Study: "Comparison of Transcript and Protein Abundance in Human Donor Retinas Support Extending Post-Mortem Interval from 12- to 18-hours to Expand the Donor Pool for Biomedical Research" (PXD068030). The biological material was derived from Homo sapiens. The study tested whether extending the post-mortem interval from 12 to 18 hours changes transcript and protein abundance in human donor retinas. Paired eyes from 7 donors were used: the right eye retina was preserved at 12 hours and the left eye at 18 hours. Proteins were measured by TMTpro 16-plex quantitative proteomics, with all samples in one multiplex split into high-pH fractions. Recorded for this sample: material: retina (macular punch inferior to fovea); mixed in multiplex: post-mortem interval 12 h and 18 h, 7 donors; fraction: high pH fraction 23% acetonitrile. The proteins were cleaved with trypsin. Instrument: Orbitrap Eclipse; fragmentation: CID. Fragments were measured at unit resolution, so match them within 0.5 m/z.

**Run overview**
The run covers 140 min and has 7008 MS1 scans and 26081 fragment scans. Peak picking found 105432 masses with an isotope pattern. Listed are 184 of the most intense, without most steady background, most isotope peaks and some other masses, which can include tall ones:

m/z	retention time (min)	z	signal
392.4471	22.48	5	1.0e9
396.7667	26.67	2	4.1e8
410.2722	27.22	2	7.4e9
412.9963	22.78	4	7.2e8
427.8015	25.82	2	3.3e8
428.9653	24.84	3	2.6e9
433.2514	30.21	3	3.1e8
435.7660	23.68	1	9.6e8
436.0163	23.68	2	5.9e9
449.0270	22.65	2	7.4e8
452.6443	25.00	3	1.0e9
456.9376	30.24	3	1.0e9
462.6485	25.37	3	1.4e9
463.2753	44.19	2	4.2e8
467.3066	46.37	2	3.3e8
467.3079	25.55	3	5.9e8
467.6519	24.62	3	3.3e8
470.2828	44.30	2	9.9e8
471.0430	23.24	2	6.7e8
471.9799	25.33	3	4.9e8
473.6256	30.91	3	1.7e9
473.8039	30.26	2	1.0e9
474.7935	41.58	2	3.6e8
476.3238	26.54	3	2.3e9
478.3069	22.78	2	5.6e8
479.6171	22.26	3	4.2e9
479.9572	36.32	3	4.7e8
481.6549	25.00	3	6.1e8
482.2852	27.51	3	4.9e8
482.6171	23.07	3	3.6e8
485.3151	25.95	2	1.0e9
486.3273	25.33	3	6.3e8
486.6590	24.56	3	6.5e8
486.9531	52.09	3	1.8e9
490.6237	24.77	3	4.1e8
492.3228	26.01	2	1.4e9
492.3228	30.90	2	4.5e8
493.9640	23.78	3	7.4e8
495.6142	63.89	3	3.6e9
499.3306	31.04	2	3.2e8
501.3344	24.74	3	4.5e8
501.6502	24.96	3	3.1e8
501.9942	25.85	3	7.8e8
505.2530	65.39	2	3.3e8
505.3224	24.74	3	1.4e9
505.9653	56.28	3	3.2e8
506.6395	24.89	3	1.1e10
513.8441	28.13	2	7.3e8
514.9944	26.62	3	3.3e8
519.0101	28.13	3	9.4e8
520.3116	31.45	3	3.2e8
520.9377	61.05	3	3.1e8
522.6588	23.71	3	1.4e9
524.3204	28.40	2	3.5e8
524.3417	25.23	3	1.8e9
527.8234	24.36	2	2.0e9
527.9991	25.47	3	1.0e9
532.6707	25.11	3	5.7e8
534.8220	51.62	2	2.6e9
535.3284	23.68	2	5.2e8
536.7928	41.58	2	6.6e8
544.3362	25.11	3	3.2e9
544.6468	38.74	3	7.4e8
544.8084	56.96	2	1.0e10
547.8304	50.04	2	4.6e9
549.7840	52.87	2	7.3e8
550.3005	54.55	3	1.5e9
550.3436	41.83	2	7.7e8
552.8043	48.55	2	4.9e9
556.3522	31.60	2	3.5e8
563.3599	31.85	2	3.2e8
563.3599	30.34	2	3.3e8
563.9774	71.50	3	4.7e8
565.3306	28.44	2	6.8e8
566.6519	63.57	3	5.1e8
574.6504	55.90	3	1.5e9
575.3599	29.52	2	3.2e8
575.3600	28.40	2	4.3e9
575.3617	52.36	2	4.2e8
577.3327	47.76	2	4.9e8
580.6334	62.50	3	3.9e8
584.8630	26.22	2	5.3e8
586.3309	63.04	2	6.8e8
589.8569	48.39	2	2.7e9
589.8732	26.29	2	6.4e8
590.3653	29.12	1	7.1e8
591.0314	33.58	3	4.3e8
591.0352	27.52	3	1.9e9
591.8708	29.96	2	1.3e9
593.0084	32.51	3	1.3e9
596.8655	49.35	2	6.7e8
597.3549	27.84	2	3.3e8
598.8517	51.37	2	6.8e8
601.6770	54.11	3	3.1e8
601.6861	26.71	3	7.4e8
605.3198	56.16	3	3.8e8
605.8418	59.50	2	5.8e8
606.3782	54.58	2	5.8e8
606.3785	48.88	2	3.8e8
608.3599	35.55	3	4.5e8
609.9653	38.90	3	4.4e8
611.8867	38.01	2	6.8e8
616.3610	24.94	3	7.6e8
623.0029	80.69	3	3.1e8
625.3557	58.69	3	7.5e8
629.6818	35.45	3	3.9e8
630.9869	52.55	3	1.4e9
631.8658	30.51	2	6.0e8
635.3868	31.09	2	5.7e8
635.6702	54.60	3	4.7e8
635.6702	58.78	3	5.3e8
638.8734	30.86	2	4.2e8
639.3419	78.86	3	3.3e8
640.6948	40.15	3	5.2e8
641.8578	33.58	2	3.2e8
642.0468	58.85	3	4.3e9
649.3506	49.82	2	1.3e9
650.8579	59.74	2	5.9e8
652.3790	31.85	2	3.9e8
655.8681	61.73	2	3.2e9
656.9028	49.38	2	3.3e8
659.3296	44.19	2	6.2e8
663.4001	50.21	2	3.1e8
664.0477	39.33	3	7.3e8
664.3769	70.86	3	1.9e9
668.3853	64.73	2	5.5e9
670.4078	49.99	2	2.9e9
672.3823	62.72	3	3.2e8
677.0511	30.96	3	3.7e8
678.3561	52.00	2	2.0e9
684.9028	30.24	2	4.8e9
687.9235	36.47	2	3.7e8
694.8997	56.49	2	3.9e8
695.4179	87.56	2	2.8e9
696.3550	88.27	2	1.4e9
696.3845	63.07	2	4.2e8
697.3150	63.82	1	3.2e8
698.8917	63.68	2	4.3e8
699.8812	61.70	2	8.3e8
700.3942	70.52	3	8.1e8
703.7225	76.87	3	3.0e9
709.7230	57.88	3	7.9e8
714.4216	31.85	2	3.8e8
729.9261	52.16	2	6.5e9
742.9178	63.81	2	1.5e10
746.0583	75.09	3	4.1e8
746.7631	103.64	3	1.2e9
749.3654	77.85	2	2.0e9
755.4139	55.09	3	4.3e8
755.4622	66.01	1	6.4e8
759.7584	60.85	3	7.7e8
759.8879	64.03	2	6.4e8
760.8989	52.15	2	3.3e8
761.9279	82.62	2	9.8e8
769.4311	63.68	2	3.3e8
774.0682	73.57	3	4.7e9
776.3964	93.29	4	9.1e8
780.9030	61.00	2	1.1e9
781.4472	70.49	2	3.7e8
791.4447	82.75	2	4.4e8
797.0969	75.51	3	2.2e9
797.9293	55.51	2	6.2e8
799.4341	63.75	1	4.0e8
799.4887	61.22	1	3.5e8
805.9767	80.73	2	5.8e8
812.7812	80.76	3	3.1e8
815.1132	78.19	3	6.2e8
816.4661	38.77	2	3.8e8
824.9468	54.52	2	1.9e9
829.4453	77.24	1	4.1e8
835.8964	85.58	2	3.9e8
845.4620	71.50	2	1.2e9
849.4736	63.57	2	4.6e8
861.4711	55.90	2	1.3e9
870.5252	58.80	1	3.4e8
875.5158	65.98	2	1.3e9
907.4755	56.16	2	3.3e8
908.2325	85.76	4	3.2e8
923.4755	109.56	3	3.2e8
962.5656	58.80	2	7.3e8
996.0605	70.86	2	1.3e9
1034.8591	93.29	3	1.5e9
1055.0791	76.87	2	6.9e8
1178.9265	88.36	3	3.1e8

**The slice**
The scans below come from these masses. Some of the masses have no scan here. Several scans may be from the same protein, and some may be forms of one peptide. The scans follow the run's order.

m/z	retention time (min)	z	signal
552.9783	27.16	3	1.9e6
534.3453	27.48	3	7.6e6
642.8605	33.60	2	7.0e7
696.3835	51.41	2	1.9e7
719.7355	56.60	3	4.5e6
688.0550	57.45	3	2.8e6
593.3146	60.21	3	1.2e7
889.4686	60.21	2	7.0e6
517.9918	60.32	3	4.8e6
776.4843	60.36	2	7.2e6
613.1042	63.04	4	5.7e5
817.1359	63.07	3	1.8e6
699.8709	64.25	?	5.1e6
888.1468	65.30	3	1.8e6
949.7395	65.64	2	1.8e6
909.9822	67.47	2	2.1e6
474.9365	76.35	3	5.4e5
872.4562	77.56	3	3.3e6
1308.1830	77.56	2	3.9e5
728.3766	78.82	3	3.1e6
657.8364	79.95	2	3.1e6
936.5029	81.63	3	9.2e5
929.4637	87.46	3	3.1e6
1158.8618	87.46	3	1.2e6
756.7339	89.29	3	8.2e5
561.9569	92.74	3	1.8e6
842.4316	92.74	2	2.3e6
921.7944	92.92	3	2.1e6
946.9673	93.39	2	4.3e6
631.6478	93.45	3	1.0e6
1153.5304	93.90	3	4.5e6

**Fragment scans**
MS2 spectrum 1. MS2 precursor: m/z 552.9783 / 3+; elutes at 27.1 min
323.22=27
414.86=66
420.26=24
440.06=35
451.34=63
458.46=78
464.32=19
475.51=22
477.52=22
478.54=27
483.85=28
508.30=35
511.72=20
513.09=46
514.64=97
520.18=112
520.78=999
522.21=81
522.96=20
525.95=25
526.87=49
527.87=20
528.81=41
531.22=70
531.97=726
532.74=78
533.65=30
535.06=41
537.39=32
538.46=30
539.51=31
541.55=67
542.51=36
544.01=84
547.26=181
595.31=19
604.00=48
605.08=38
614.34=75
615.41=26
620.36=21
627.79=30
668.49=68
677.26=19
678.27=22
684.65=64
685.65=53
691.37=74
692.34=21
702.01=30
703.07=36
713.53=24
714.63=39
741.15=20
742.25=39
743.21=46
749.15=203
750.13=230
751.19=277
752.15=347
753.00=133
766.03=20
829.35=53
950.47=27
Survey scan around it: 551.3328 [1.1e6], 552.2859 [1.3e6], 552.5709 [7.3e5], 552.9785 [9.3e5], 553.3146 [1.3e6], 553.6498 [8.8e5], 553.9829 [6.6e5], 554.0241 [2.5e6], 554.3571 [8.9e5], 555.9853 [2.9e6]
Proposed sequence: [+304.2071]-ESAVHSQYK[+304.2071]
Conf.: high
Other possibilities: none close
Source protein: Ribonucleases P/MRP protein subunit POP1 (POP1, Q99575)
Interpreted peaks: y1 (451.34) | b7^2 (522.21) | precursor-H2O^3 (547.26) | y2 (614.34) | y2 M+1 (615.41) | b4 (691.37) | b4 M+1 (692.34) | y4 (829.35)

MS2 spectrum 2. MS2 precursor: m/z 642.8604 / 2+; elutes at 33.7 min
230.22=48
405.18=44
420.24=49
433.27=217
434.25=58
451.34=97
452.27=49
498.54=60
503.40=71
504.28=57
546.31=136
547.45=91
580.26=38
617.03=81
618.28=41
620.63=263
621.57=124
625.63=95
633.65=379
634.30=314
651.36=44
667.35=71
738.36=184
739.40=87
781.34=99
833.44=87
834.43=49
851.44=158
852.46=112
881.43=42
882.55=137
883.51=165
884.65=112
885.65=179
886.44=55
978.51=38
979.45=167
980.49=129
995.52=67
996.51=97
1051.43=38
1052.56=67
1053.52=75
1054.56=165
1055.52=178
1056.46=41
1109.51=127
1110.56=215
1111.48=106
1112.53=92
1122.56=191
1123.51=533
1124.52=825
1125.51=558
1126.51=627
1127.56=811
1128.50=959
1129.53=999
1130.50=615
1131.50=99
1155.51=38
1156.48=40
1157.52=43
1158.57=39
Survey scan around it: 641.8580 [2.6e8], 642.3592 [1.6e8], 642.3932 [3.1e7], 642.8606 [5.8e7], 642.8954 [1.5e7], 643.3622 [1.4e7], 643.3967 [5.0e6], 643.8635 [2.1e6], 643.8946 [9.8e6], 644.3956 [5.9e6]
Proposed sequence: [+304.2071]-ELSAEYLR
Conf.: high
Other possibilities: none close
Source protein: BolA-like protein 2 (BOLA2, Q9H3K6)
Interpreted peaks: y3-H2O (433.27) | y3 (451.34) | y4 (580.26) | precursor-H2O^2 (633.65) | y5 (651.36) | y6 (738.36) | y6 M+1 (739.40) | y7-H2O (833.44) | y7 (851.44) | b6-H2O (979.45) | b6-H2O M+1 (980.49) | b7 (1110.56) | b7 M+1 (1111.48)

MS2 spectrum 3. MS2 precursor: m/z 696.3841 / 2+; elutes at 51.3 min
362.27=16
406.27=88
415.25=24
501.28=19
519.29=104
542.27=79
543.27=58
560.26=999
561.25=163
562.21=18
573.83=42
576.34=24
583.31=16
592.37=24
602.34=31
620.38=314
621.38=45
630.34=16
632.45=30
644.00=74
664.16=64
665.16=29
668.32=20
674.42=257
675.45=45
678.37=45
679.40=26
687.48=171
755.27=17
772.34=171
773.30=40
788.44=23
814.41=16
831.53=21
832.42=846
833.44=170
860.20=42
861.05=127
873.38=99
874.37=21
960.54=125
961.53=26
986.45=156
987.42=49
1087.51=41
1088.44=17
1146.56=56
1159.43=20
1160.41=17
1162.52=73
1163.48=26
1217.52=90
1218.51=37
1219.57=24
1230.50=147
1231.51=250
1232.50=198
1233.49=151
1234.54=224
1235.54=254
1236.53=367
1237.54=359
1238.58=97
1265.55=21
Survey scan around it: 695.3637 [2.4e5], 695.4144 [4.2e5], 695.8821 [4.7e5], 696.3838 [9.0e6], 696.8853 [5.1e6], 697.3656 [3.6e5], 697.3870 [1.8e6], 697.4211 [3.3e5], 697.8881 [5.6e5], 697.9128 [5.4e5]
Proposed sequence: [+304.2071]-TLTPDQWAR
Conf.: very high
Other possibilities: none close
Source protein: BolA-like protein 2 (BOLA2, Q9H3K6)
Interpreted peaks: b1 (406.27) | y3-NH3 (415.25) | b2-H2O (501.28) | b2 (519.29) | y4-H2O (542.27) | y4 (560.26) | y4 M+1 (561.25) | a3 (592.37) | b3-H2O (602.34) | b3 (620.38) | b3 M+1 (621.38) | precursor-H2O^2 (687.48) | y6-NH3 (755.27) | y6 (772.34) | y6 M+1 (773.30) | b5-H2O (814.41) | b5 (832.42) | b5 M+1 (833.44) | y7 (873.38) | y7 M+1 (874.37) | b6 (960.54) | b6 M+1 (961.53) | y8 (986.45) | y8 M+1 (987.42) | b7 (1146.56) | b8 (1217.52) | b8 M+1 (1218.51)

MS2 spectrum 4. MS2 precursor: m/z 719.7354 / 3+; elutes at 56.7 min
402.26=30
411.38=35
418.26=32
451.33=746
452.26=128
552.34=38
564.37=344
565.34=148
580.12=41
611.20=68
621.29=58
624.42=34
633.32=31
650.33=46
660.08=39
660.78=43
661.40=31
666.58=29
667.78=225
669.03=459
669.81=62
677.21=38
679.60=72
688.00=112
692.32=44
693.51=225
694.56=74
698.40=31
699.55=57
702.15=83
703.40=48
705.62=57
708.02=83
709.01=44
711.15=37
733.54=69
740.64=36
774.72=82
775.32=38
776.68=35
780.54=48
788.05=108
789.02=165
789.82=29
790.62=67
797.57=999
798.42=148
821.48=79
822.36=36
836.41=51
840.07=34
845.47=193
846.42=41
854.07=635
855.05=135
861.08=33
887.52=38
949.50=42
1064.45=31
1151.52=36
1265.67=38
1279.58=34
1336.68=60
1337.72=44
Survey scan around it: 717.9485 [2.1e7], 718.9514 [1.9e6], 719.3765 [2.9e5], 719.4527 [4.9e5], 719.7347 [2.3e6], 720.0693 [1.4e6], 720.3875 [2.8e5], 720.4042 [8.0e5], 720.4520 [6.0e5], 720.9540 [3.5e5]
Proposed sequence: [+304.2071]-ILTTSEDSNAQEIK[+304.2071]
Conf.: very high
Other possibilities: none close
Source protein: Lipid droplet-associated hydrolase (LDAH, Q9H6V9)
Interpreted peaks: b1 (418.26) | y1 (451.33) | y1 M+1 (452.26) | y2 (564.37) | y2 M+1 (565.34) | b9^2 (633.32) | b10^2 (669.03) | y3 (693.51) | y3 M+1 (694.56) | b4 (733.54) | b12^2 (797.57) | y4 (821.48) | y4 M+1 (822.36) | b13^2 (854.07) | b6 (949.50) | b8 (1151.52) | b9 (1265.67) | b10 (1336.68)

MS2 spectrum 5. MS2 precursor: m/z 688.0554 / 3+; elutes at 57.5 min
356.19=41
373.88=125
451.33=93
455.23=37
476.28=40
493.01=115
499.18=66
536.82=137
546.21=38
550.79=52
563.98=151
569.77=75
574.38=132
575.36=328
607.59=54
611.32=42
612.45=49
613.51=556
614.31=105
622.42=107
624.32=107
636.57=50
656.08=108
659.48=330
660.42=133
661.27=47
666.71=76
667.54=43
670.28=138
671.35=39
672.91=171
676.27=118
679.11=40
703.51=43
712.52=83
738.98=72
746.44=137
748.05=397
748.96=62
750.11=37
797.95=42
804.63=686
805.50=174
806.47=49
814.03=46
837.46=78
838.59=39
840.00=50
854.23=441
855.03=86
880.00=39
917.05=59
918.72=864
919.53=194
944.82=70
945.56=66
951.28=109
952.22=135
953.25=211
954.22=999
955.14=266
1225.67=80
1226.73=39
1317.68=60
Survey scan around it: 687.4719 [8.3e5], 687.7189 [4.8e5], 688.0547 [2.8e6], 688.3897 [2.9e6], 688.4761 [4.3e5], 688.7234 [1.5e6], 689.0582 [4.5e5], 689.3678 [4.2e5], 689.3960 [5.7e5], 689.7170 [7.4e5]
Proposed sequence: [+304.2071]-MK[+304.2071]EEVPTALVEAH
Conf.: very high
Other possibilities: none close
Source protein: SWI/SNF complex subunit SMARCC2 (SMARCC2, Q8TAQ2)
Interpreted peaks: y3 (356.19) | y4 (455.23) | b4^2 (563.98) | b5^2 (613.51) | b7-H2O^2 (703.51) | b7^2 (712.52) | b8-H2O^2 (738.98) | b8^2 (748.05) | b9^2 (804.63) | y12^2 (814.03) | y8 (837.46) | y8 M+1 (838.59) | b10^2 (854.23) | b11^2 (918.72) | b12^2 (954.22) | b5 (1225.67) | b5 M+1 (1226.73)

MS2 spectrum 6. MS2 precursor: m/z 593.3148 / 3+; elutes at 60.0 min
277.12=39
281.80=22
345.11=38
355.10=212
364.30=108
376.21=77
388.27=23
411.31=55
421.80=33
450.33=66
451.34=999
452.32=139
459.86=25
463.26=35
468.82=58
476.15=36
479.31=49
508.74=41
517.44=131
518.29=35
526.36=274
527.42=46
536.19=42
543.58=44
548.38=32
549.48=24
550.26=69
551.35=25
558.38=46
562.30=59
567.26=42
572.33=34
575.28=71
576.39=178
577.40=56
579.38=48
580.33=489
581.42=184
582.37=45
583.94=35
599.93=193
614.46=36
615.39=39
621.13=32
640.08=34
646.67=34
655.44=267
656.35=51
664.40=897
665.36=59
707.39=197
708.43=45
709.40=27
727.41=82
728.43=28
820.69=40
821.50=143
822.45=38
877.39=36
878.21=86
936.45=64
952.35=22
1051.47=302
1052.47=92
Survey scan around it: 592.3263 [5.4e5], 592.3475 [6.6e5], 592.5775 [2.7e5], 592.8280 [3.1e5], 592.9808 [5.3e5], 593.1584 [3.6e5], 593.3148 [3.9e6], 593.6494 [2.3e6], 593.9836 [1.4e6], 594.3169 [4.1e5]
Proposed sequence: [+304.2071]-ASLMNDDFEK[+304.2071]
Conf.: very high
Other possibilities: none close
Source protein: Isoform 2 of Protein kinase C and casein kinase substrate in neurons protein 2 (PACSIN2, Q9UNF0-2) (or a close relative)
Interpreted peaks: y3^2 (364.30) | b1 (376.21) | y1 (451.34) | y1 M+1 (452.32) | b2 (463.26) | b6^2 (468.82) | y5^2 (479.31) | b7-H2O^2 (517.44) | b7^2 (526.36) | a3 (548.38) | b3-H2O (558.38) | y2-H2O (562.30) | b3 (576.39) | b3 M+1 (577.40) | y2 (580.33) | y2 M+1 (581.42) | b8^2 (599.93) | b9-H2O^2 (655.44) | b9^2 (664.40) | b4 (707.39) | b4 M+1 (708.43) | y3 (727.41) | y3 M+1 (728.43) | b5 (821.50) | b5 M+1 (822.45) | b6 (936.45) | b7 (1051.47) | b7 M+1 (1052.47)

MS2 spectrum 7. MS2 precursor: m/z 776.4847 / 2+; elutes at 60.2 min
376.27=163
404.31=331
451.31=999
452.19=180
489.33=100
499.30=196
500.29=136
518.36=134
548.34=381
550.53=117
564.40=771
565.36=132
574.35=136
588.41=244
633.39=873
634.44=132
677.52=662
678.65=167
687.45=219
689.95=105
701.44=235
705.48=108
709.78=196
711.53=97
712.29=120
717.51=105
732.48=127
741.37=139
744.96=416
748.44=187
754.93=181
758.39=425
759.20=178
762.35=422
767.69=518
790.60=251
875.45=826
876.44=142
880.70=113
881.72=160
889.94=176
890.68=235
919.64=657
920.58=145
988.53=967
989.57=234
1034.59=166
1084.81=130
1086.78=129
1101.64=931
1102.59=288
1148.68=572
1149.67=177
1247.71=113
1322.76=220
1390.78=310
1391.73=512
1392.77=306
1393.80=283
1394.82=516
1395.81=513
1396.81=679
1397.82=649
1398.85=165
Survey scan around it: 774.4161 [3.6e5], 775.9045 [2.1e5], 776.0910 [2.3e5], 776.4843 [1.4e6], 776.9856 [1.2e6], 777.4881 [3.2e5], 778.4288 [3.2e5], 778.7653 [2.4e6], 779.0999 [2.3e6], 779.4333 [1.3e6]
Proposed sequence: [+304.2071]-VNDEIIIK[+304.2071]
Conf.: very high
Other possibilities: none close
Source protein: Plastin-1 (PLS1, Q14651)
Interpreted peaks: a1 (376.27) | b1 (404.31) | y1 (451.31) | y1 M+1 (452.19) | b2 (518.36) | y2 (564.40) | y2 M+1 (565.36) | b3 (633.39) | b3 M+1 (634.44) | y3 (677.52) | y3 M+1 (678.65) | b4 (762.35) | precursor-H2O^2 (767.69) | y4 (790.60) | b5 (875.45) | b5 M+1 (876.44) | y5 (919.64) | y5 M+1 (920.58) | b6 (988.53) | b6 M+1 (989.57) | y6 (1034.59) | b7 (1101.64) | b7 M+1 (1102.59) | y7 (1148.68) | y7 M+1 (1149.67)

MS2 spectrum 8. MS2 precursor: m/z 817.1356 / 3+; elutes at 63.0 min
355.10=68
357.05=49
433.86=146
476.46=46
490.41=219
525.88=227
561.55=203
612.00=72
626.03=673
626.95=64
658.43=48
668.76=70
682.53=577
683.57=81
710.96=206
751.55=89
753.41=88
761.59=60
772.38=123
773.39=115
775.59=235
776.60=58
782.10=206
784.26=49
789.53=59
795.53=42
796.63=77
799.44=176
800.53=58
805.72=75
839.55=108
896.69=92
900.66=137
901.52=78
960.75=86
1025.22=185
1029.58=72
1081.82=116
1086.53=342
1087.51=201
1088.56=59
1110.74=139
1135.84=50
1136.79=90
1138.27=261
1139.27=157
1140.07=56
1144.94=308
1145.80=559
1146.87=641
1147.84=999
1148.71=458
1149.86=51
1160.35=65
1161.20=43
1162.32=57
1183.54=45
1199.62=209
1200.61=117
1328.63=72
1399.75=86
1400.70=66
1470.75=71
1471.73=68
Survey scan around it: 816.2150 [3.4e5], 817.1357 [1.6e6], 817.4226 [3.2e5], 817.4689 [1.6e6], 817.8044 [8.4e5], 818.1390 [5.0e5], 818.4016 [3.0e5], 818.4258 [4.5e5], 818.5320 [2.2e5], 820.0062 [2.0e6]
Proposed sequence: [+304.2071]-K[+304.2071]EIAAELGEQNQELIR
Conf.: very high
Other possibilities: none close
Source protein: Nucleolar protein 9 (NOP9, Q86U38)
Interpreted peaks: b2^2 (433.86) | b3^2 (490.41) | b4^2 (525.88) | b5^2 (561.55) | b6^2 (626.03) | y5 (658.43) | b7^2 (682.53) | b8^2 (710.96) | y6 (772.38) | b9^2 (775.59) | b10^2 (839.55) | b11^2 (896.69) | y7 (900.66) | y7 M+1 (901.52) | b12^2 (960.75) | b13^2 (1025.22) | y8 (1029.58) | b14^2 (1081.82) | y9 (1086.53) | y9 M+1 (1087.51) | b15^2 (1138.27) | y10 (1199.62) | y10 M+1 (1200.61) | y11 (1328.63) | y12 (1399.75) | y12 M+1 (1400.70) | y13 (1470.75) | y13 M+1 (1471.73)

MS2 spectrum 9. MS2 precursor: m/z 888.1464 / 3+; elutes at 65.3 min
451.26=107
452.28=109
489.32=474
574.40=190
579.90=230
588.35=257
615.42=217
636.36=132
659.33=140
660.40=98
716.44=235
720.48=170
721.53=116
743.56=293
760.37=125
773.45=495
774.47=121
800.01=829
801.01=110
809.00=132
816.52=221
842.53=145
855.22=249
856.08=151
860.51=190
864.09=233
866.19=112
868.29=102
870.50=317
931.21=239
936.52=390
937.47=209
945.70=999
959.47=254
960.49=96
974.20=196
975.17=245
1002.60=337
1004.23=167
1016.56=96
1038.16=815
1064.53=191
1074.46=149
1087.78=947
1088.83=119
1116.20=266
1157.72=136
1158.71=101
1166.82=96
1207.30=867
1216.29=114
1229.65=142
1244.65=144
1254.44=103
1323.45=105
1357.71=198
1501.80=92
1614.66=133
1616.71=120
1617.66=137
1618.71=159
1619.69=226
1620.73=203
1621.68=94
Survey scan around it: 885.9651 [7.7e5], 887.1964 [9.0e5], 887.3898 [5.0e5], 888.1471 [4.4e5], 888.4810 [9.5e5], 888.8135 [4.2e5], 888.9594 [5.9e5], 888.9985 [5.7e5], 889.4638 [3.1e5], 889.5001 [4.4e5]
Proposed sequence: [+304.2071]-QVQLDAQAAQQLQYGGAVGTVGR
Conf.: very high
Other possibilities: none close
Source protein: Toll-interacting protein (TOLLIP, Q9H0E2)
Interpreted peaks: y5 (489.32) | y6 (588.35) | y7 (659.33) | y8 (716.44) | b11^2 (743.56) | y9 (773.45) | y9 M+1 (774.47) | b12^2 (800.01) | b13-H2O^2 (855.22) | a5 (860.51) | b13^2 (864.09) | b5-H2O (870.50) | y10 (936.52) | y10 M+1 (937.47) | y19^2 or b14^2 (945.70) | b6 (959.47) | b6 M+1 (960.49) | b15^2 (974.20) | b17^2 (1038.16) | y11 (1064.53) | b18^2 (1087.78) | b20-H2O^2 (1157.72) | b20^2 (1166.82) | b21-H2O^2 (1207.30) | b21^2 (1216.29) | b9 (1229.65) | b22^2 (1244.65) | b10 (1357.71)

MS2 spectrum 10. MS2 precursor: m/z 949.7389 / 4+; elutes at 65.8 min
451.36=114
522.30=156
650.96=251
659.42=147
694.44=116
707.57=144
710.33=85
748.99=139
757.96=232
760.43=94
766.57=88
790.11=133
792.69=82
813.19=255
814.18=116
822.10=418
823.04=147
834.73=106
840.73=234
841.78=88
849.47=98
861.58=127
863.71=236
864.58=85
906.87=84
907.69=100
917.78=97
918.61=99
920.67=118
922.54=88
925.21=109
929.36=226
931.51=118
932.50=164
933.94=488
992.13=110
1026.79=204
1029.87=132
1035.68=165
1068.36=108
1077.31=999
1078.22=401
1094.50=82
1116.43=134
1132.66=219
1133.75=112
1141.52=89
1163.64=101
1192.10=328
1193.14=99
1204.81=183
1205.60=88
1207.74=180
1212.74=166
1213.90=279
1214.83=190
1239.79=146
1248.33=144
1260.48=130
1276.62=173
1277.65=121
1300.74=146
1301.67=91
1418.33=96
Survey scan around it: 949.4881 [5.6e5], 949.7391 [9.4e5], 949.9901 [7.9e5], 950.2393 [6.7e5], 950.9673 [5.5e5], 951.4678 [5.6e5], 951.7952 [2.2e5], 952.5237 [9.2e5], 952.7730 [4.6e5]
Proposed sequence: [+304.2071]-EM[+15.9949]EPLGWIHTQPNESPQLSPQDVTTHAK[+304.2071] with an M+1 precursor
Conf.: high
Other possibilities: none close
Source protein: Pre-mRNA-processing-splicing factor 8 (PRPF8, Q6P2Q9)
Interpreted peaks: y1 (451.36) | y2 (522.30) | y9^2 (650.96) | y3 (659.42) | y10^2 (694.44) | b9^2 (707.57) | b3 (710.33) | b10^2 (757.96) | y4 (760.43) | b11^2 (822.10) | y5 (861.58) | y13^2 (863.71) | y14^2 (906.87) | b14^2 (992.13) | b15^2 (1035.68) | y17^2 (1077.31) | b7 (1163.64) | y19^2 (1192.10) | b18^2 (1204.81) | b19^2 (1248.33) | y20^2 (1260.48) | b8 (1276.62) | b8 M+1 (1277.65) | y9 (1300.74) | y9 M+1 (1301.67) | b22^2 (1418.33)

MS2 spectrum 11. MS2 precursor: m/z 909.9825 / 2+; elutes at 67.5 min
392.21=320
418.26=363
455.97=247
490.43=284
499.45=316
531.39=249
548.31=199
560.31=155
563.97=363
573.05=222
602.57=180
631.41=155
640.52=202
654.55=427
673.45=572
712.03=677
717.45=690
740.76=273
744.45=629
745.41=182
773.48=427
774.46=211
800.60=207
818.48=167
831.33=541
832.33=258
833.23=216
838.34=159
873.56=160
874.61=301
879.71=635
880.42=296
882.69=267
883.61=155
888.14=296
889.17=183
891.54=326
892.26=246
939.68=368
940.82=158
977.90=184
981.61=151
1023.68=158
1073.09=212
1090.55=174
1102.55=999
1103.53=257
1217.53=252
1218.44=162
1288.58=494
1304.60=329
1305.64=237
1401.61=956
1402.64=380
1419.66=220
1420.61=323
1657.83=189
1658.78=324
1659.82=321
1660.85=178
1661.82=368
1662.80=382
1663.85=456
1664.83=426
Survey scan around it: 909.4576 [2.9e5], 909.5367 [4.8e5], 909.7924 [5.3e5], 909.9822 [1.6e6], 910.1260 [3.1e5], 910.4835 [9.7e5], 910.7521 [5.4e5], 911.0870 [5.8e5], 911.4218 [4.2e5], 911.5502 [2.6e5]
Proposed sequence: [+304.2071]-ILADTYAQTEFSR
Conf.: very high
Other possibilities: none close
Source protein: 2',5'-phosphodiesterase 12 (PDE12, Q6L8Q7)
Interpreted peaks: y3-NH3 (392.21) | b1 (418.26) | b2 (531.39) | b3 (602.57) | b4 (717.45) | b5-H2O (800.60) | b5 (818.48) | y7 (838.34) | b6 (981.61) | y9 (1102.55) | y9 M+1 (1103.53) | y10 (1217.53) | y10 M+1 (1218.44) | y11 (1288.58) | y12 (1401.61) | y12 M+1 (1402.64)

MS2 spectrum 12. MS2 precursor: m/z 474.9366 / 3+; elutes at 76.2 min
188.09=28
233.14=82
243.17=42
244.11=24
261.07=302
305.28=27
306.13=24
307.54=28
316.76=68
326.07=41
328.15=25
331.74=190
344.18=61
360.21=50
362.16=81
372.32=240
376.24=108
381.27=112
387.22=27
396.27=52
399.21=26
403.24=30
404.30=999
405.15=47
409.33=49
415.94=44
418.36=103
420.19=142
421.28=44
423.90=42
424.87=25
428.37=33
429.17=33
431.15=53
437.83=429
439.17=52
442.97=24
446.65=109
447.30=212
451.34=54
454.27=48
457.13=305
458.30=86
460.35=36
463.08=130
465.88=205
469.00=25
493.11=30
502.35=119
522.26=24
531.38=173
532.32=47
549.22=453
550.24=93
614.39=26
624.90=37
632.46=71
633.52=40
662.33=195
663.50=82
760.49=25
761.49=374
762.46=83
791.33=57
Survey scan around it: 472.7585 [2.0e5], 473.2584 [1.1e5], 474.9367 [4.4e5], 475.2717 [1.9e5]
Proposed sequence: [+304.2071]-LITEIENMR
Conf.: very high
Other possibilities: none close
Source protein: Pre-mRNA-processing factor 39 (PRPF39, Q86UA1)
Interpreted peaks: y5^2 (331.74) | b4-H2O^2 (372.32) | b4^2 (381.27) | y6^2 (396.27) | b1 (418.36) | y3 (420.19) | y3 M+1 (421.28) | b5^2 (437.83) | y7^2 (446.65) | b6^2 (502.35) | b2 (531.38) | b2 M+1 (532.32) | y4 (549.22) | y4 M+1 (550.24) | b3-H2O (614.39) | b3 (632.46) | y5 (662.33) | y5 M+1 (663.50) | b4 (761.49) | b4 M+1 (762.46) | y6 (791.33)

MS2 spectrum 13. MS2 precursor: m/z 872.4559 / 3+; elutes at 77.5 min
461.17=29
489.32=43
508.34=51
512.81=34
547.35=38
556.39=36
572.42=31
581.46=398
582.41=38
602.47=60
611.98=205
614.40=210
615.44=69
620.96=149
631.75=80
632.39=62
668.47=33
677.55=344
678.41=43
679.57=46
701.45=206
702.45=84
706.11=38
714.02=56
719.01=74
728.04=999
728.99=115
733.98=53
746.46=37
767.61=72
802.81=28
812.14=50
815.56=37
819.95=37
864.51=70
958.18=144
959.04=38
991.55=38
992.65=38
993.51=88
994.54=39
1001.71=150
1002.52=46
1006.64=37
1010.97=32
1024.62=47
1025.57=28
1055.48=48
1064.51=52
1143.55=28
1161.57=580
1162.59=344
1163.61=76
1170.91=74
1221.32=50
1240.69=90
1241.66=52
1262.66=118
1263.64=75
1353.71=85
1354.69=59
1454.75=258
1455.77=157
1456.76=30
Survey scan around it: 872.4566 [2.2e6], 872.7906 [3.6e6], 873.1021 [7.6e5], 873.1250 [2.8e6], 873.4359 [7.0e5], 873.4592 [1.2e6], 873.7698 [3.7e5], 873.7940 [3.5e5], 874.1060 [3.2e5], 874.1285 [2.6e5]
Proposed sequence: [+304.2071]-AILGSYDSELTPAEYSPQLTR
Conf.: very high
Other possibilities: none close
Source protein: Mitotic spindle assembly checkpoint protein MAD1 (MAD1L1, Q9Y6D9)
Interpreted peaks: b2 (489.32) | y10^2 (581.46) | b3 (602.47) | y5 (614.40) | y5 M+1 (615.44) | b9^2 (620.96) | y11^2 (631.75) | b10^2 (677.55) | y6 (701.45) | y6 M+1 (702.45) | b11^2 (728.04) | b5 (746.46) | b13^2 (812.14) | y7 (864.51) | b15^2 (958.18) | y8 (993.51) | y8 M+1 (994.54) | b16^2 (1001.71) | b7-H2O (1006.64) | b7 (1024.62) | b7 M+1 (1025.57) | y9 (1064.51) | y10-H2O (1143.55) | y10 (1161.57) | y10 M+1 (1162.59) | b20^2 (1221.32) | b9 (1240.69) | b9 M+1 (1241.66) | y11 (1262.66) | y11 M+1 (1263.64) | b10 (1353.71) | b10 M+1 (1354.69) | b11 (1454.75) | b11 M+1 (1455.77)

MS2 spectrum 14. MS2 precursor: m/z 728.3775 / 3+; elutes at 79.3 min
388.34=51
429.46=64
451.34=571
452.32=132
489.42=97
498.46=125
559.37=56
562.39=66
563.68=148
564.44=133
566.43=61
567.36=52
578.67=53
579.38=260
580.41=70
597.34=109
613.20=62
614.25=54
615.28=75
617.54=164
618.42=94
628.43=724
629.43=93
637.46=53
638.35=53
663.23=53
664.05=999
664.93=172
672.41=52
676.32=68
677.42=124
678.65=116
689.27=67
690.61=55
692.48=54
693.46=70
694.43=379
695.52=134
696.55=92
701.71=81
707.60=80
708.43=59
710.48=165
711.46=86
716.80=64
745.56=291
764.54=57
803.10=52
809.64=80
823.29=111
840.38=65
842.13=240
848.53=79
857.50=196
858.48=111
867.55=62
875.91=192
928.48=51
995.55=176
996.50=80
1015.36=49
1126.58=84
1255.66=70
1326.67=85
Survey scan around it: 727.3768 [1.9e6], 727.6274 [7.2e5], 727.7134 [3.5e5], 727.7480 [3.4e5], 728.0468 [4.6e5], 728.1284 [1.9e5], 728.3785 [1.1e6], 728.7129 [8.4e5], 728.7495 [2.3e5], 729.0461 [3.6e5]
Proposed sequence: [+304.2071]-VEVDTFMEAYDQK[+304.2071]
Conf.: very high
Other possibilities: none close
Source protein: Ribosomal RNA-processing protein 7 homolog A (RRP7A, Q9Y3A4)
Interpreted peaks: y4^2 (429.46) | y1 (451.34) | y1 M+1 (452.32) | b6-H2O^2 (489.42) | b6^2 (498.46) | y2-NH3 (562.39) | b7^2 (563.68) | y2 (579.38) | y2 M+1 (580.41) | b8^2 (628.43) | b9^2 (664.05) | y3-H2O (676.32) | y3-NH3 (677.42) | y3 (694.43) | y3 M+1 (695.52) | b10^2 (745.56) | b11^2 (803.10) | y4-NH3 (840.38) | b5 (848.53) | y4 (857.50) | y4 M+1 (858.48) | y5 (928.48) | b6 (995.55) | b6 M+1 (996.50) | b7 (1126.58) | b8 (1255.66) | b9 (1326.67)

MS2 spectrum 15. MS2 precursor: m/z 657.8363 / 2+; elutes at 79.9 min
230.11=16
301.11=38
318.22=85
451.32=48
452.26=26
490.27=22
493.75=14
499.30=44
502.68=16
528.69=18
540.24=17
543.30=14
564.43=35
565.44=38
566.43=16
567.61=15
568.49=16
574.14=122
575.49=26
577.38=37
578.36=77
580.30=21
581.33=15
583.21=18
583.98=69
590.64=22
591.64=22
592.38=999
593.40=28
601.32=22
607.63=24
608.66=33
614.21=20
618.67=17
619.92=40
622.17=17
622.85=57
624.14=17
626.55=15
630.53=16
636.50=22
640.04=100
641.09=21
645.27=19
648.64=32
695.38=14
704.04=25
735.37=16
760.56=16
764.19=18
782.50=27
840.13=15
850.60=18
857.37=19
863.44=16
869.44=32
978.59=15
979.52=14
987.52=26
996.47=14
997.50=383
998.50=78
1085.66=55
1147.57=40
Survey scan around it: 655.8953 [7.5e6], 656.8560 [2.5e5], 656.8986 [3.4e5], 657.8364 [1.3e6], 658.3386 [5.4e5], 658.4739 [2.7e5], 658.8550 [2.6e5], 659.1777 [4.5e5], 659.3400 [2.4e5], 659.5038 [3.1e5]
Proposed sequence: [+304.2071]-FQDSSQWL
Conf.: very high
Other possibilities: none close
Source protein: Retinoschisin (RS1, O15537)
Interpreted peaks: y2 (318.22) | b1 (452.26) | b2 (580.30) | b4 (782.50) | b5 (869.44) | b6 (997.50) | b6 M+1 (998.50)

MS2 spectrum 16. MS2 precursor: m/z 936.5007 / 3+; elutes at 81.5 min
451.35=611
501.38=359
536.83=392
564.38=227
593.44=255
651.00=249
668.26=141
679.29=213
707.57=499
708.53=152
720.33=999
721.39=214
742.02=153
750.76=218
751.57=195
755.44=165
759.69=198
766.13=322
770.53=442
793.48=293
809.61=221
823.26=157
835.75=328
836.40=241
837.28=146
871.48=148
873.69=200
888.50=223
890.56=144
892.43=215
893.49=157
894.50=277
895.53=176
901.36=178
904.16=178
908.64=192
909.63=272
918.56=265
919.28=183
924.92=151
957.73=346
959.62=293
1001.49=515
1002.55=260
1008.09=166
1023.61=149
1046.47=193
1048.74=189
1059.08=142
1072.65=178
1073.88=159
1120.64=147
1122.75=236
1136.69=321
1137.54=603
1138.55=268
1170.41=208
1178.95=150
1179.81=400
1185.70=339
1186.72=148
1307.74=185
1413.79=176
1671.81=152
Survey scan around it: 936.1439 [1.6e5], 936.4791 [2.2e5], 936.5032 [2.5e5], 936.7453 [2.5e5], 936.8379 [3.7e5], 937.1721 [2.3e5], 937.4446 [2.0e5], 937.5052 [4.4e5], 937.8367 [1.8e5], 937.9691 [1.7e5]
Proposed sequence: [+304.2071]-GGEDGPAIAIDLSGINETNDLK[+304.2071]
Conf.: very high
Other possibilities: none close
Source protein: Plastin-1 (PLS1, Q14651)
Interpreted peaks: y1 (451.35) | b8^2 (501.38) | b9^2 (536.83) | y2 (564.38) | b10^2 (593.44) | b11^2 (651.00) | y3 (679.29) | b12^2 (707.57) | b5 (720.33) | b5 M+1 (721.39) | b13-H2O^2 (742.02) | b13^2 (750.76) | b14-H2O^2 (770.53) | y4 (793.48) | b15^2 (835.75) | b7 (888.50) | y5 (894.50) | y5 M+1 (895.53) | y14^2 (904.16) | b17^2 (957.73) | b8 (1001.49) | b8 M+1 (1002.55) | b18^2 (1008.09) | y6 (1023.61) | b9 (1072.65) | b20^2 (1122.75) | y7 (1137.54) | y7 M+1 (1138.55) | b21^2 (1178.95) | b10 (1185.70) | b10 M+1 (1186.72) | y9 (1307.74) | b12 (1413.79)

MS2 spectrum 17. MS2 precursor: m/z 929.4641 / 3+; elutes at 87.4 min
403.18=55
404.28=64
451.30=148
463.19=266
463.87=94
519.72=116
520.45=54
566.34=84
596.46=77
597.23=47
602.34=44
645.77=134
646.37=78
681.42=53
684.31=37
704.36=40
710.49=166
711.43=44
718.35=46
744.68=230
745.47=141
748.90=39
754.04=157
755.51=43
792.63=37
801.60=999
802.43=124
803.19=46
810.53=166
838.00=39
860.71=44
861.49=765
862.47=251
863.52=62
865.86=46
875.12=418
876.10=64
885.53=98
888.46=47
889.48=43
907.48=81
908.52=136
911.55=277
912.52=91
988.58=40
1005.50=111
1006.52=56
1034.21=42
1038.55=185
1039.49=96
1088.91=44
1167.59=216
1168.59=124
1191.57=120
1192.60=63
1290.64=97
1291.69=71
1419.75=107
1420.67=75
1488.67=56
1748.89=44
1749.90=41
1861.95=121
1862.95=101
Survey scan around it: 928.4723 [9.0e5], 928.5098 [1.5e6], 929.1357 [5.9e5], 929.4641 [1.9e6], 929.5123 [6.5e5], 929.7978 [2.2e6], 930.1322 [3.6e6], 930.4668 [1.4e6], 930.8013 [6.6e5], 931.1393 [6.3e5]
Proposed sequence: [+304.2071]-EYFGGFGEVESIELPM[+15.9949]DN[+0.9840]K[+304.2071]
Conf.: high
Other possibilities: [+304.2071]-EYFGGFGEVESIELP[+15.9949]MDN[+0.9840]K[+304.2071] (very low)
Source protein: Isoform 2 of Heterogeneous nuclear ribonucleoprotein D0 (HNRNPD, Q14103-2) (or a close relative)
Interpreted peaks for the first candidate: y1 (451.30) | y5^2 (463.19) | y6^2 (519.72) | y2 (566.34) | b9^2 (645.77) | y3 (681.42) | y9^2 (684.31) | b10^2 (710.49) | y10^2 (748.90) | b11^2 (754.04) | b12-H2O^2 or b4 (801.60) | b12^2 (810.53) | b13-H2O^2 (865.86) | b13^2 (875.12) | y5-H2O (907.48) | y5-NH3 (908.52) | b6 (1005.50) | b6 M+1 (1006.52) | y6 (1038.55) | y6 M+1 (1039.49) | y7 (1167.59) | b8 (1191.57) | b8 M+1 (1192.60) | b9 (1290.64) | b9 M+1 (1291.69) | b10 (1419.75) | b10 M+1 (1420.67) | b11-H2O (1488.67) | b13 (1748.89) | b13 M+1 (1749.90) | b14 (1861.95) | b14 M+1 (1862.95)

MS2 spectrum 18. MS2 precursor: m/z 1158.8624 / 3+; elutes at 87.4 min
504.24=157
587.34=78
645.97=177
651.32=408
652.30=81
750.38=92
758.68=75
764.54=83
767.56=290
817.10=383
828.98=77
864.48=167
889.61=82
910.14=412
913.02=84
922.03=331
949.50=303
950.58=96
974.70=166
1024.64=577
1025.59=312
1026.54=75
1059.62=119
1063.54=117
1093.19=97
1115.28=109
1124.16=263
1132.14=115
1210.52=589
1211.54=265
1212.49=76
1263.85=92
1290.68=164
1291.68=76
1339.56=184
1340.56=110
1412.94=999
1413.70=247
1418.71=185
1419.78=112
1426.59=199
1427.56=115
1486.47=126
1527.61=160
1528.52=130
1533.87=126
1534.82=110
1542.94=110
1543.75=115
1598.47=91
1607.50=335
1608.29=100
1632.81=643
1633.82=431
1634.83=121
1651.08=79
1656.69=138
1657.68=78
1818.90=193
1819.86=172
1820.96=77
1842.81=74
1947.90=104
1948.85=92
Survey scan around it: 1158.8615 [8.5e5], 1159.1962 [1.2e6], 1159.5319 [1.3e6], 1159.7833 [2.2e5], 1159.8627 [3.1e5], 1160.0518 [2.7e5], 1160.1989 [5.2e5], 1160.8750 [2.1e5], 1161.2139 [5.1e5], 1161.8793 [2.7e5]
Proposed sequence: [+304.2071]-WC[+57.0215]QGINNLQDVWETSEGEC[+57.0215]NVM[+15.9949]LESR
Conf.: very high
Other possibilities: none close
Source protein: Pre-mRNA-processing-splicing factor 8 (PRPF8, Q6P2Q9)
Interpreted peaks: y4 (504.24) | b8^2 (645.97) | y5 or b2 (651.32) | y6 (750.38) | y13^2 (764.54) | b10^2 (767.56) | b11^2 (817.10) | y14^2 (828.98) | y7 (864.48) | b12^2 (910.14) | y15-H2O^2 (913.02) | y15^2 (922.03) | b5 (949.50) | b5 M+1 (950.58) | b13^2 (974.70) | y8 (1024.64) | y8 M+1 (1025.59) | b15-H2O^2 (1059.62) | b6 (1063.54) | y18^2 (1093.19) | b16-H2O^2 (1124.16) | y10 (1210.52) | y10 M+1 (1211.54) | y21^2 (1263.85) | b8 (1290.68) | b8 M+1 (1291.68) | y11 (1339.56) | y11 M+1 (1340.56) | y24^2 or b21^2 (1412.94) | b9 (1418.71) | b9 M+1 (1419.78) | y12 (1426.59) | y12 M+1 (1427.56) | b22^2 (1486.47) | y13 (1527.61) | y13 M+1 (1528.52) | b23-H2O^2 or b10 (1533.87) | b23^2 (1542.94) | b24-H2O^2 (1598.47) | b24^2 (1607.50) | b11 (1632.81) | b11 M+1 (1633.82) | b25^2 (1651.08) | y14 (1656.69) | y14 M+1 (1657.68) | b12 (1818.90) | b12 M+1 (1819.86) | y15 (1842.81) | b13 (1947.90) | b13 M+1 (1948.85)

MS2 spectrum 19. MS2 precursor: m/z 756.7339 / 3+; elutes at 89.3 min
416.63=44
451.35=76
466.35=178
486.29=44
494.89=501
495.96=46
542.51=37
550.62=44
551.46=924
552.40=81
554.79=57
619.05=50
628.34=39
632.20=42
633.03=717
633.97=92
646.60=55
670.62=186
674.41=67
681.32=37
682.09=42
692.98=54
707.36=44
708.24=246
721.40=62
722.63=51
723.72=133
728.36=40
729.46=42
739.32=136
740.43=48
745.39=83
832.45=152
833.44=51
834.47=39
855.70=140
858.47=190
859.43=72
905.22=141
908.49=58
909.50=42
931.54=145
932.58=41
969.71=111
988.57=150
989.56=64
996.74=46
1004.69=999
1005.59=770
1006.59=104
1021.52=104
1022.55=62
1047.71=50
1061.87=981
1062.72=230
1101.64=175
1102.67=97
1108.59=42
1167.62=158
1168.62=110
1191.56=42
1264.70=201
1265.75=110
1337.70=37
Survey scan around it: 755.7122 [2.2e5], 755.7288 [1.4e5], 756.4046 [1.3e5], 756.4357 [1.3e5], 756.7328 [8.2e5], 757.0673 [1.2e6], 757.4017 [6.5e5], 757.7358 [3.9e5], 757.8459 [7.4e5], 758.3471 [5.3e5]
Proposed sequence: [+304.2071]-LDNGQVGLYPANYVEAIQ
Conf.: high
Other possibilities: none close
Source protein: Isoform 2 of Protein kinase C and casein kinase substrate in neurons protein 2 (PACSIN2, Q9UNF0-2) (or a close relative)
Interpreted peaks: b6^2 (466.35) | b7^2 (494.89) | b8^2 (551.46) | b9^2 (633.03) | b10^2 (681.32) | b5 (832.45) | b5 M+1 (833.44) | b13^2 (855.70) | b14^2 (905.22) | b6 (931.54) | b6 M+1 (932.58) | b15^2 (969.71) | b7 (988.57) | b7 M+1 (989.56) | y9 or b16^2 (1004.69) | b17^2 (1061.87) | b8 (1101.64) | b8 M+1 (1102.67) | y10 (1167.62) | y10 M+1 (1168.62) | b9 (1264.70) | b9 M+1 (1265.75) | y12 (1337.70)

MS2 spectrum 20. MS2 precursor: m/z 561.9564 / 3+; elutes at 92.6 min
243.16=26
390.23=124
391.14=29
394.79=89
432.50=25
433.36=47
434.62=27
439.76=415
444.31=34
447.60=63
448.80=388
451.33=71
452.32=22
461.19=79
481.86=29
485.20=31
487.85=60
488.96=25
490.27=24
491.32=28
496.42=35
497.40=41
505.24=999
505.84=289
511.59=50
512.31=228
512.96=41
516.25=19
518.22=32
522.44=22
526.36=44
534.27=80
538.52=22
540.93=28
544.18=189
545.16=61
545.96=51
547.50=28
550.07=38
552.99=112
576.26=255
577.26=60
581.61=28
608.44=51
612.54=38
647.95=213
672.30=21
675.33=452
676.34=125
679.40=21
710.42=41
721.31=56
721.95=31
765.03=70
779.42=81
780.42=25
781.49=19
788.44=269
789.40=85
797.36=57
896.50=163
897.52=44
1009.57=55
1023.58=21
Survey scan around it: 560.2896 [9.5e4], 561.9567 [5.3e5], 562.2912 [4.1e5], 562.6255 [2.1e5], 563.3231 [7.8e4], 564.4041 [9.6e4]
Proposed sequence: [+304.2071]-EFESVLVDAFSH
Conf.: very high
Other possibilities: none close
Source protein: Regulation of nuclear pre-mRNA domain-containing protein 1B (RPRD1B, Q9NQG5)
Interpreted peaks: y2 (243.16) | y3 (390.23) | y3 M+1 (391.14) | y7^2 (394.79) | b5^2 (448.80) | y4 (461.19) | y9^2 (487.85) | b6^2 (505.24) | y5 (576.26) | y5 M+1 (577.26) | b9^2 (647.95) | y6 (675.33) | y6 M+1 (676.34) | b3 (710.42) | b4-H2O (779.42) | b4-H2O M+1 (780.42) | y7 (788.44) | y7 M+1 (789.40) | b4 (797.36) | b5 (896.50) | b5 M+1 (897.52) | b6 (1009.57)

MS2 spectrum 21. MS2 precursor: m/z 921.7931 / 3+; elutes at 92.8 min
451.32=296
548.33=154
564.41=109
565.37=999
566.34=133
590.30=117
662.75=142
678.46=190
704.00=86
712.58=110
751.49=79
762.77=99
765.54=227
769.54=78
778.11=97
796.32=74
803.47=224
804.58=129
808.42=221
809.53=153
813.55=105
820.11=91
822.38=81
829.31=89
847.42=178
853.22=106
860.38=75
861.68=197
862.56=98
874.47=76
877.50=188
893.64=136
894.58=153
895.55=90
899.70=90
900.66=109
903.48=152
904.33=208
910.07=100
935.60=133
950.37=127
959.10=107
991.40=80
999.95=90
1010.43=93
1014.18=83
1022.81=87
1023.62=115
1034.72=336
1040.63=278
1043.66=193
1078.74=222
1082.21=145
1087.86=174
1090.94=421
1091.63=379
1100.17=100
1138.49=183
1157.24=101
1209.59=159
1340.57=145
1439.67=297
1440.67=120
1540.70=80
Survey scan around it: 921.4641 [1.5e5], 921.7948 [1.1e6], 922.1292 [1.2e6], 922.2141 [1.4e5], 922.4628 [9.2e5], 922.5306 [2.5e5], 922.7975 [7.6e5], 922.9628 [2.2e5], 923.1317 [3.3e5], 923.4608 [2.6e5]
Proposed sequence: TSTSNVEQYQAMVTSLEESLNK[+304.2071]
Conf.: very high
Other possibilities: none close
Source protein: Nucleoprotein TPR (TPR, P12270)
Interpreted peaks: y1 (451.32) | y2-NH3 (548.33) | y2 (565.37) | y2 M+1 (566.34) | b6 (590.30) | y3 (678.46) | y10^2 (712.58) | y4 (765.54) | y11^2 (778.11) | y12^2 (813.55) | b8 (847.42) | y13^2 or y5-NH3 (877.50) | y5 (894.58) | y5 M+1 (895.55) | b17^2 (935.60) | y14^2 (959.10) | b18^2 (999.95) | b9 (1010.43) | y15-H2O^2 (1014.18) | y6 (1023.62) | b19-H2O^2 (1034.72) | b19^2 (1043.66) | y16-H2O^2 (1078.74) | y16^2 (1087.86) | b20-H2O^2 (1090.94) | b20^2 (1100.17) | b10 (1138.49) | b21^2 (1157.24) | b11 (1209.59) | b12 (1340.57) | b13 (1439.67) | b13 M+1 (1440.67) | b14 (1540.70)

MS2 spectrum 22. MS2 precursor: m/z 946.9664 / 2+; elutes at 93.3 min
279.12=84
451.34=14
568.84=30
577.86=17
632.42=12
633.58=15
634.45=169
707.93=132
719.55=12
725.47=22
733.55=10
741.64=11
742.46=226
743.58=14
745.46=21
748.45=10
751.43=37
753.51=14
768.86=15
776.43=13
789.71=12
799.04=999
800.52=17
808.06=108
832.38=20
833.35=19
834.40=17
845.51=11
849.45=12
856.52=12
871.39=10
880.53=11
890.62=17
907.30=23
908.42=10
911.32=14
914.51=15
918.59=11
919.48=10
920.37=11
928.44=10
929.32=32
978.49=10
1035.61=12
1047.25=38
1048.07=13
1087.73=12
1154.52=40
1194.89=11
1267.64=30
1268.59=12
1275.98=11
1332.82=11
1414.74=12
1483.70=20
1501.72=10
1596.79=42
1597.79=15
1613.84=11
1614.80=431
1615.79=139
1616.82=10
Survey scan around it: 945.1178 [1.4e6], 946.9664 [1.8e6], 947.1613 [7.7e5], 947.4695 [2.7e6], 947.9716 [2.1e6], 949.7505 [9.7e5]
Proposed sequence: [+304.2071]-QEGETSSMIFSIPY
Conf.: very high
Other possibilities: none close
Source protein: Oxaloacetate tautomerase FAHD1, mitochondrial (FAHD1, Q6P587)
Interpreted peaks: y2 (279.12) | b8 (1154.52) | b9 (1267.64) | b9 M+1 (1268.59) | b12-H2O (1596.79) | b12 (1614.80) | b12 M+1 (1615.79)

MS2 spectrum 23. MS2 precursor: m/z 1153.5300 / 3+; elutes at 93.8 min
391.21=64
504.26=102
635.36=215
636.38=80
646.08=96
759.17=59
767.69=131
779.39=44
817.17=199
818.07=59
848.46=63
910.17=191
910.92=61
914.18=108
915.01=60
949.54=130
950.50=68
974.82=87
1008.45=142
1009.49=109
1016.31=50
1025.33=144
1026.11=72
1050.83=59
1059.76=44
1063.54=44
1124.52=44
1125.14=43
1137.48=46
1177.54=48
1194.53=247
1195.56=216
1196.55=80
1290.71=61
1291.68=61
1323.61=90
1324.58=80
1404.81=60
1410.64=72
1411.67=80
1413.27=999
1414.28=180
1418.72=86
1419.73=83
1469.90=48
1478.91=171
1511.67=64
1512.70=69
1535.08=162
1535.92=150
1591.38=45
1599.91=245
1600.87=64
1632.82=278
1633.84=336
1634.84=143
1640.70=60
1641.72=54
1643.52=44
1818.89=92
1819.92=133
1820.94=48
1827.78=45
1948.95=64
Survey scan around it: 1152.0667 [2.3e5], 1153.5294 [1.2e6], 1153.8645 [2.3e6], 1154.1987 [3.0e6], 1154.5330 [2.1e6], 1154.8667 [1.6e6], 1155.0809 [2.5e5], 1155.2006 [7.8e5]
Relative to scan 18, this peptide measures about 16.00 Da lighter. Recurring here: scan 18's b8^2, b9, b11, b11^2, b12, b12^2, b13^2 and y4. Shifted by that mass, divided by the ion's charge: scan 18's b23^2 to 1535.08, y7 to 848.46, y8 to 1008.45, y10 to 1194.53, y11 to 1323.61.
Proposed sequence: [+304.2071]-WC[+57.0215]QGINNLQDVWETSEGEC[+57.0215]NVMLESR
Conf.: very high
Other possibilities: none close
Source protein: Pre-mRNA-processing-splicing factor 8 (PRPF8, Q6P2Q9)
Interpreted peaks: y3 (391.21) | y4 (504.26) | y5 (635.36) | y5 M+1 (636.38) | b8^2 (646.08) | b3 (779.39) | b11^2 (817.17) | y7 (848.46) | b12^2 (910.17) | y15^2 (914.18) | b5 (949.54) | b5 M+1 (950.50) | b13^2 (974.82) | y8 (1008.45) | y8 M+1 (1009.49) | b14^2 (1025.33) | b15-H2O^2 (1059.76) | b6 (1063.54) | y9 (1137.48) | y10 (1194.53) | y10 M+1 (1195.56) | b8 (1290.71) | b8 M+1 (1291.68) | y11 (1323.61) | y11 M+1 (1324.58) | y24^2 (1404.81) | y12 (1410.64) | b9 (1418.72) | b9 M+1 (1419.73) | y13 (1511.67) | y13 M+1 (1512.70) | b23^2 (1535.08) | b11 (1632.82) | b25-H2O^2 (1633.84) | y14 (1640.70) | y14 M+1 (1641.72) | b12 (1818.89)

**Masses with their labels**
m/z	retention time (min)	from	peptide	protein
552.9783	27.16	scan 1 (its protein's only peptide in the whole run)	[+304.2071]-ESAVHSQYK[+304.2071]	POP1 (rests on one peptide)
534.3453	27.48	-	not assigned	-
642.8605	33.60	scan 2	[+304.2071]-ELSAEYLR	BOLA2
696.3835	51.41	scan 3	[+304.2071]-TLTPDQWAR	BOLA2
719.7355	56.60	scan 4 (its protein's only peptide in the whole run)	[+304.2071]-ILTTSEDSNAQEIK[+304.2071]	LDAH (rests on one peptide)
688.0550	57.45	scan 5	[+304.2071]-MK[+304.2071]EEVPTALVEAH	SMARCC2
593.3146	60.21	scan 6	[+304.2071]-ASLMNDDFEK[+304.2071]	PACSIN2 (or a close relative)
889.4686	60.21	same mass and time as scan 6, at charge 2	[+304.2071]-ASLMNDDFEK[+304.2071]	PACSIN2 (or a close relative)
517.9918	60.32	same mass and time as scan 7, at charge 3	[+304.2071]-VNDEIIIK[+304.2071]	PLS1
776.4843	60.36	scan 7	[+304.2071]-VNDEIIIK[+304.2071]	PLS1
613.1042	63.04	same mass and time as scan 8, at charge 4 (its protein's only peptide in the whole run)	[+304.2071]-K[+304.2071]EIAAELGEQNQELIR	NOP9 (rests on one peptide)
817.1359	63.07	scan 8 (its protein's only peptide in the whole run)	[+304.2071]-K[+304.2071]EIAAELGEQNQELIR	NOP9 (rests on one peptide)
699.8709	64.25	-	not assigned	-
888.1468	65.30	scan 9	[+304.2071]-QVQLDAQAAQQLQYGGAVGTVGR	TOLLIP
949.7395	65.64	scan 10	[+304.2071]-EM[+15.9949]EPLGWIHTQPNESPQLSPQDVTTHAK[+304.2071] with an M+1 precursor	PRPF8
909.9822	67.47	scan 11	[+304.2071]-ILADTYAQTEFSR	PDE12
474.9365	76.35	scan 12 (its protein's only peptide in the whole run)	[+304.2071]-LITEIENMR	PRPF39 (rests on one peptide)
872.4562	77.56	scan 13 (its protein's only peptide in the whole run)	[+304.2071]-AILGSYDSELTPAEYSPQLTR	MAD1L1 (rests on one peptide)
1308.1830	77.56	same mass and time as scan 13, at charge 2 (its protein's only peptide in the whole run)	[+304.2071]-AILGSYDSELTPAEYSPQLTR	MAD1L1 (rests on one peptide)
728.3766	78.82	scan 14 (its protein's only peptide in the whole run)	[+304.2071]-VEVDTFMEAYDQK[+304.2071]	RRP7A (rests on one peptide)
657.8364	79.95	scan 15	[+304.2071]-FQDSSQWL	RS1
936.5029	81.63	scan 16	[+304.2071]-GGEDGPAIAIDLSGINETNDLK[+304.2071]	PLS1
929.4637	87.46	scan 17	[+304.2071]-EYFGGFGEVESIELPM[+15.9949]DN[+0.9840]K[+304.2071] (site uncertain)	HNRNPD (or a close relative)
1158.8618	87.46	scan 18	[+304.2071]-WC[+57.0215]QGINNLQDVWETSEGEC[+57.0215]NVM[+15.9949]LESR	PRPF8
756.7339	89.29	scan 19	[+304.2071]-LDNGQVGLYPANYVEAIQ	PACSIN2 (or a close relative)
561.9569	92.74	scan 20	[+304.2071]-EFESVLVDAFSH	RPRD1B
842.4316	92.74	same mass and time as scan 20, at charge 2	[+304.2071]-EFESVLVDAFSH	RPRD1B
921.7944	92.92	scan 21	TSTSNVEQYQAMVTSLEESLNK[+304.2071]	TPR
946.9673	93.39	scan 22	[+304.2071]-QEGETSSMIFSIPY	FAHD1
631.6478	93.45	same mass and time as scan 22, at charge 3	[+304.2071]-QEGETSSMIFSIPY	FAHD1
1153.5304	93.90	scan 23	[+304.2071]-WC[+57.0215]QGINNLQDVWETSEGEC[+57.0215]NVMLESR	PRPF8

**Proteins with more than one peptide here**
- Scans 2 and 3: 2 peptides of BolA-like protein 2 (BOLA2, Q9H3K6). These scans cover residues 2-9 and 74-82 of its 86 residues.
- Scans 6 and 19: 2 peptides of Isoform 2 of Protein kinase C and casein kinase substrate in neurons protein 2 (PACSIN2, Q9UNF0-2). These scans cover residues 102-111 and 428-445 of its 445 residues. Each could also come from a close relative.
- Scans 7 and 16: 2 peptides of Plastin-1 (PLS1, Q14651). These scans cover residues 312-333 and 517-524 of its 629 residues.
- Scans 10, 18 and 23: 2 peptides of Pre-mRNA-processing-splicing factor 8 (PRPF8, Q6P2Q9). These scans cover residues 955-980 and 2171-2198 of its 2335 residues.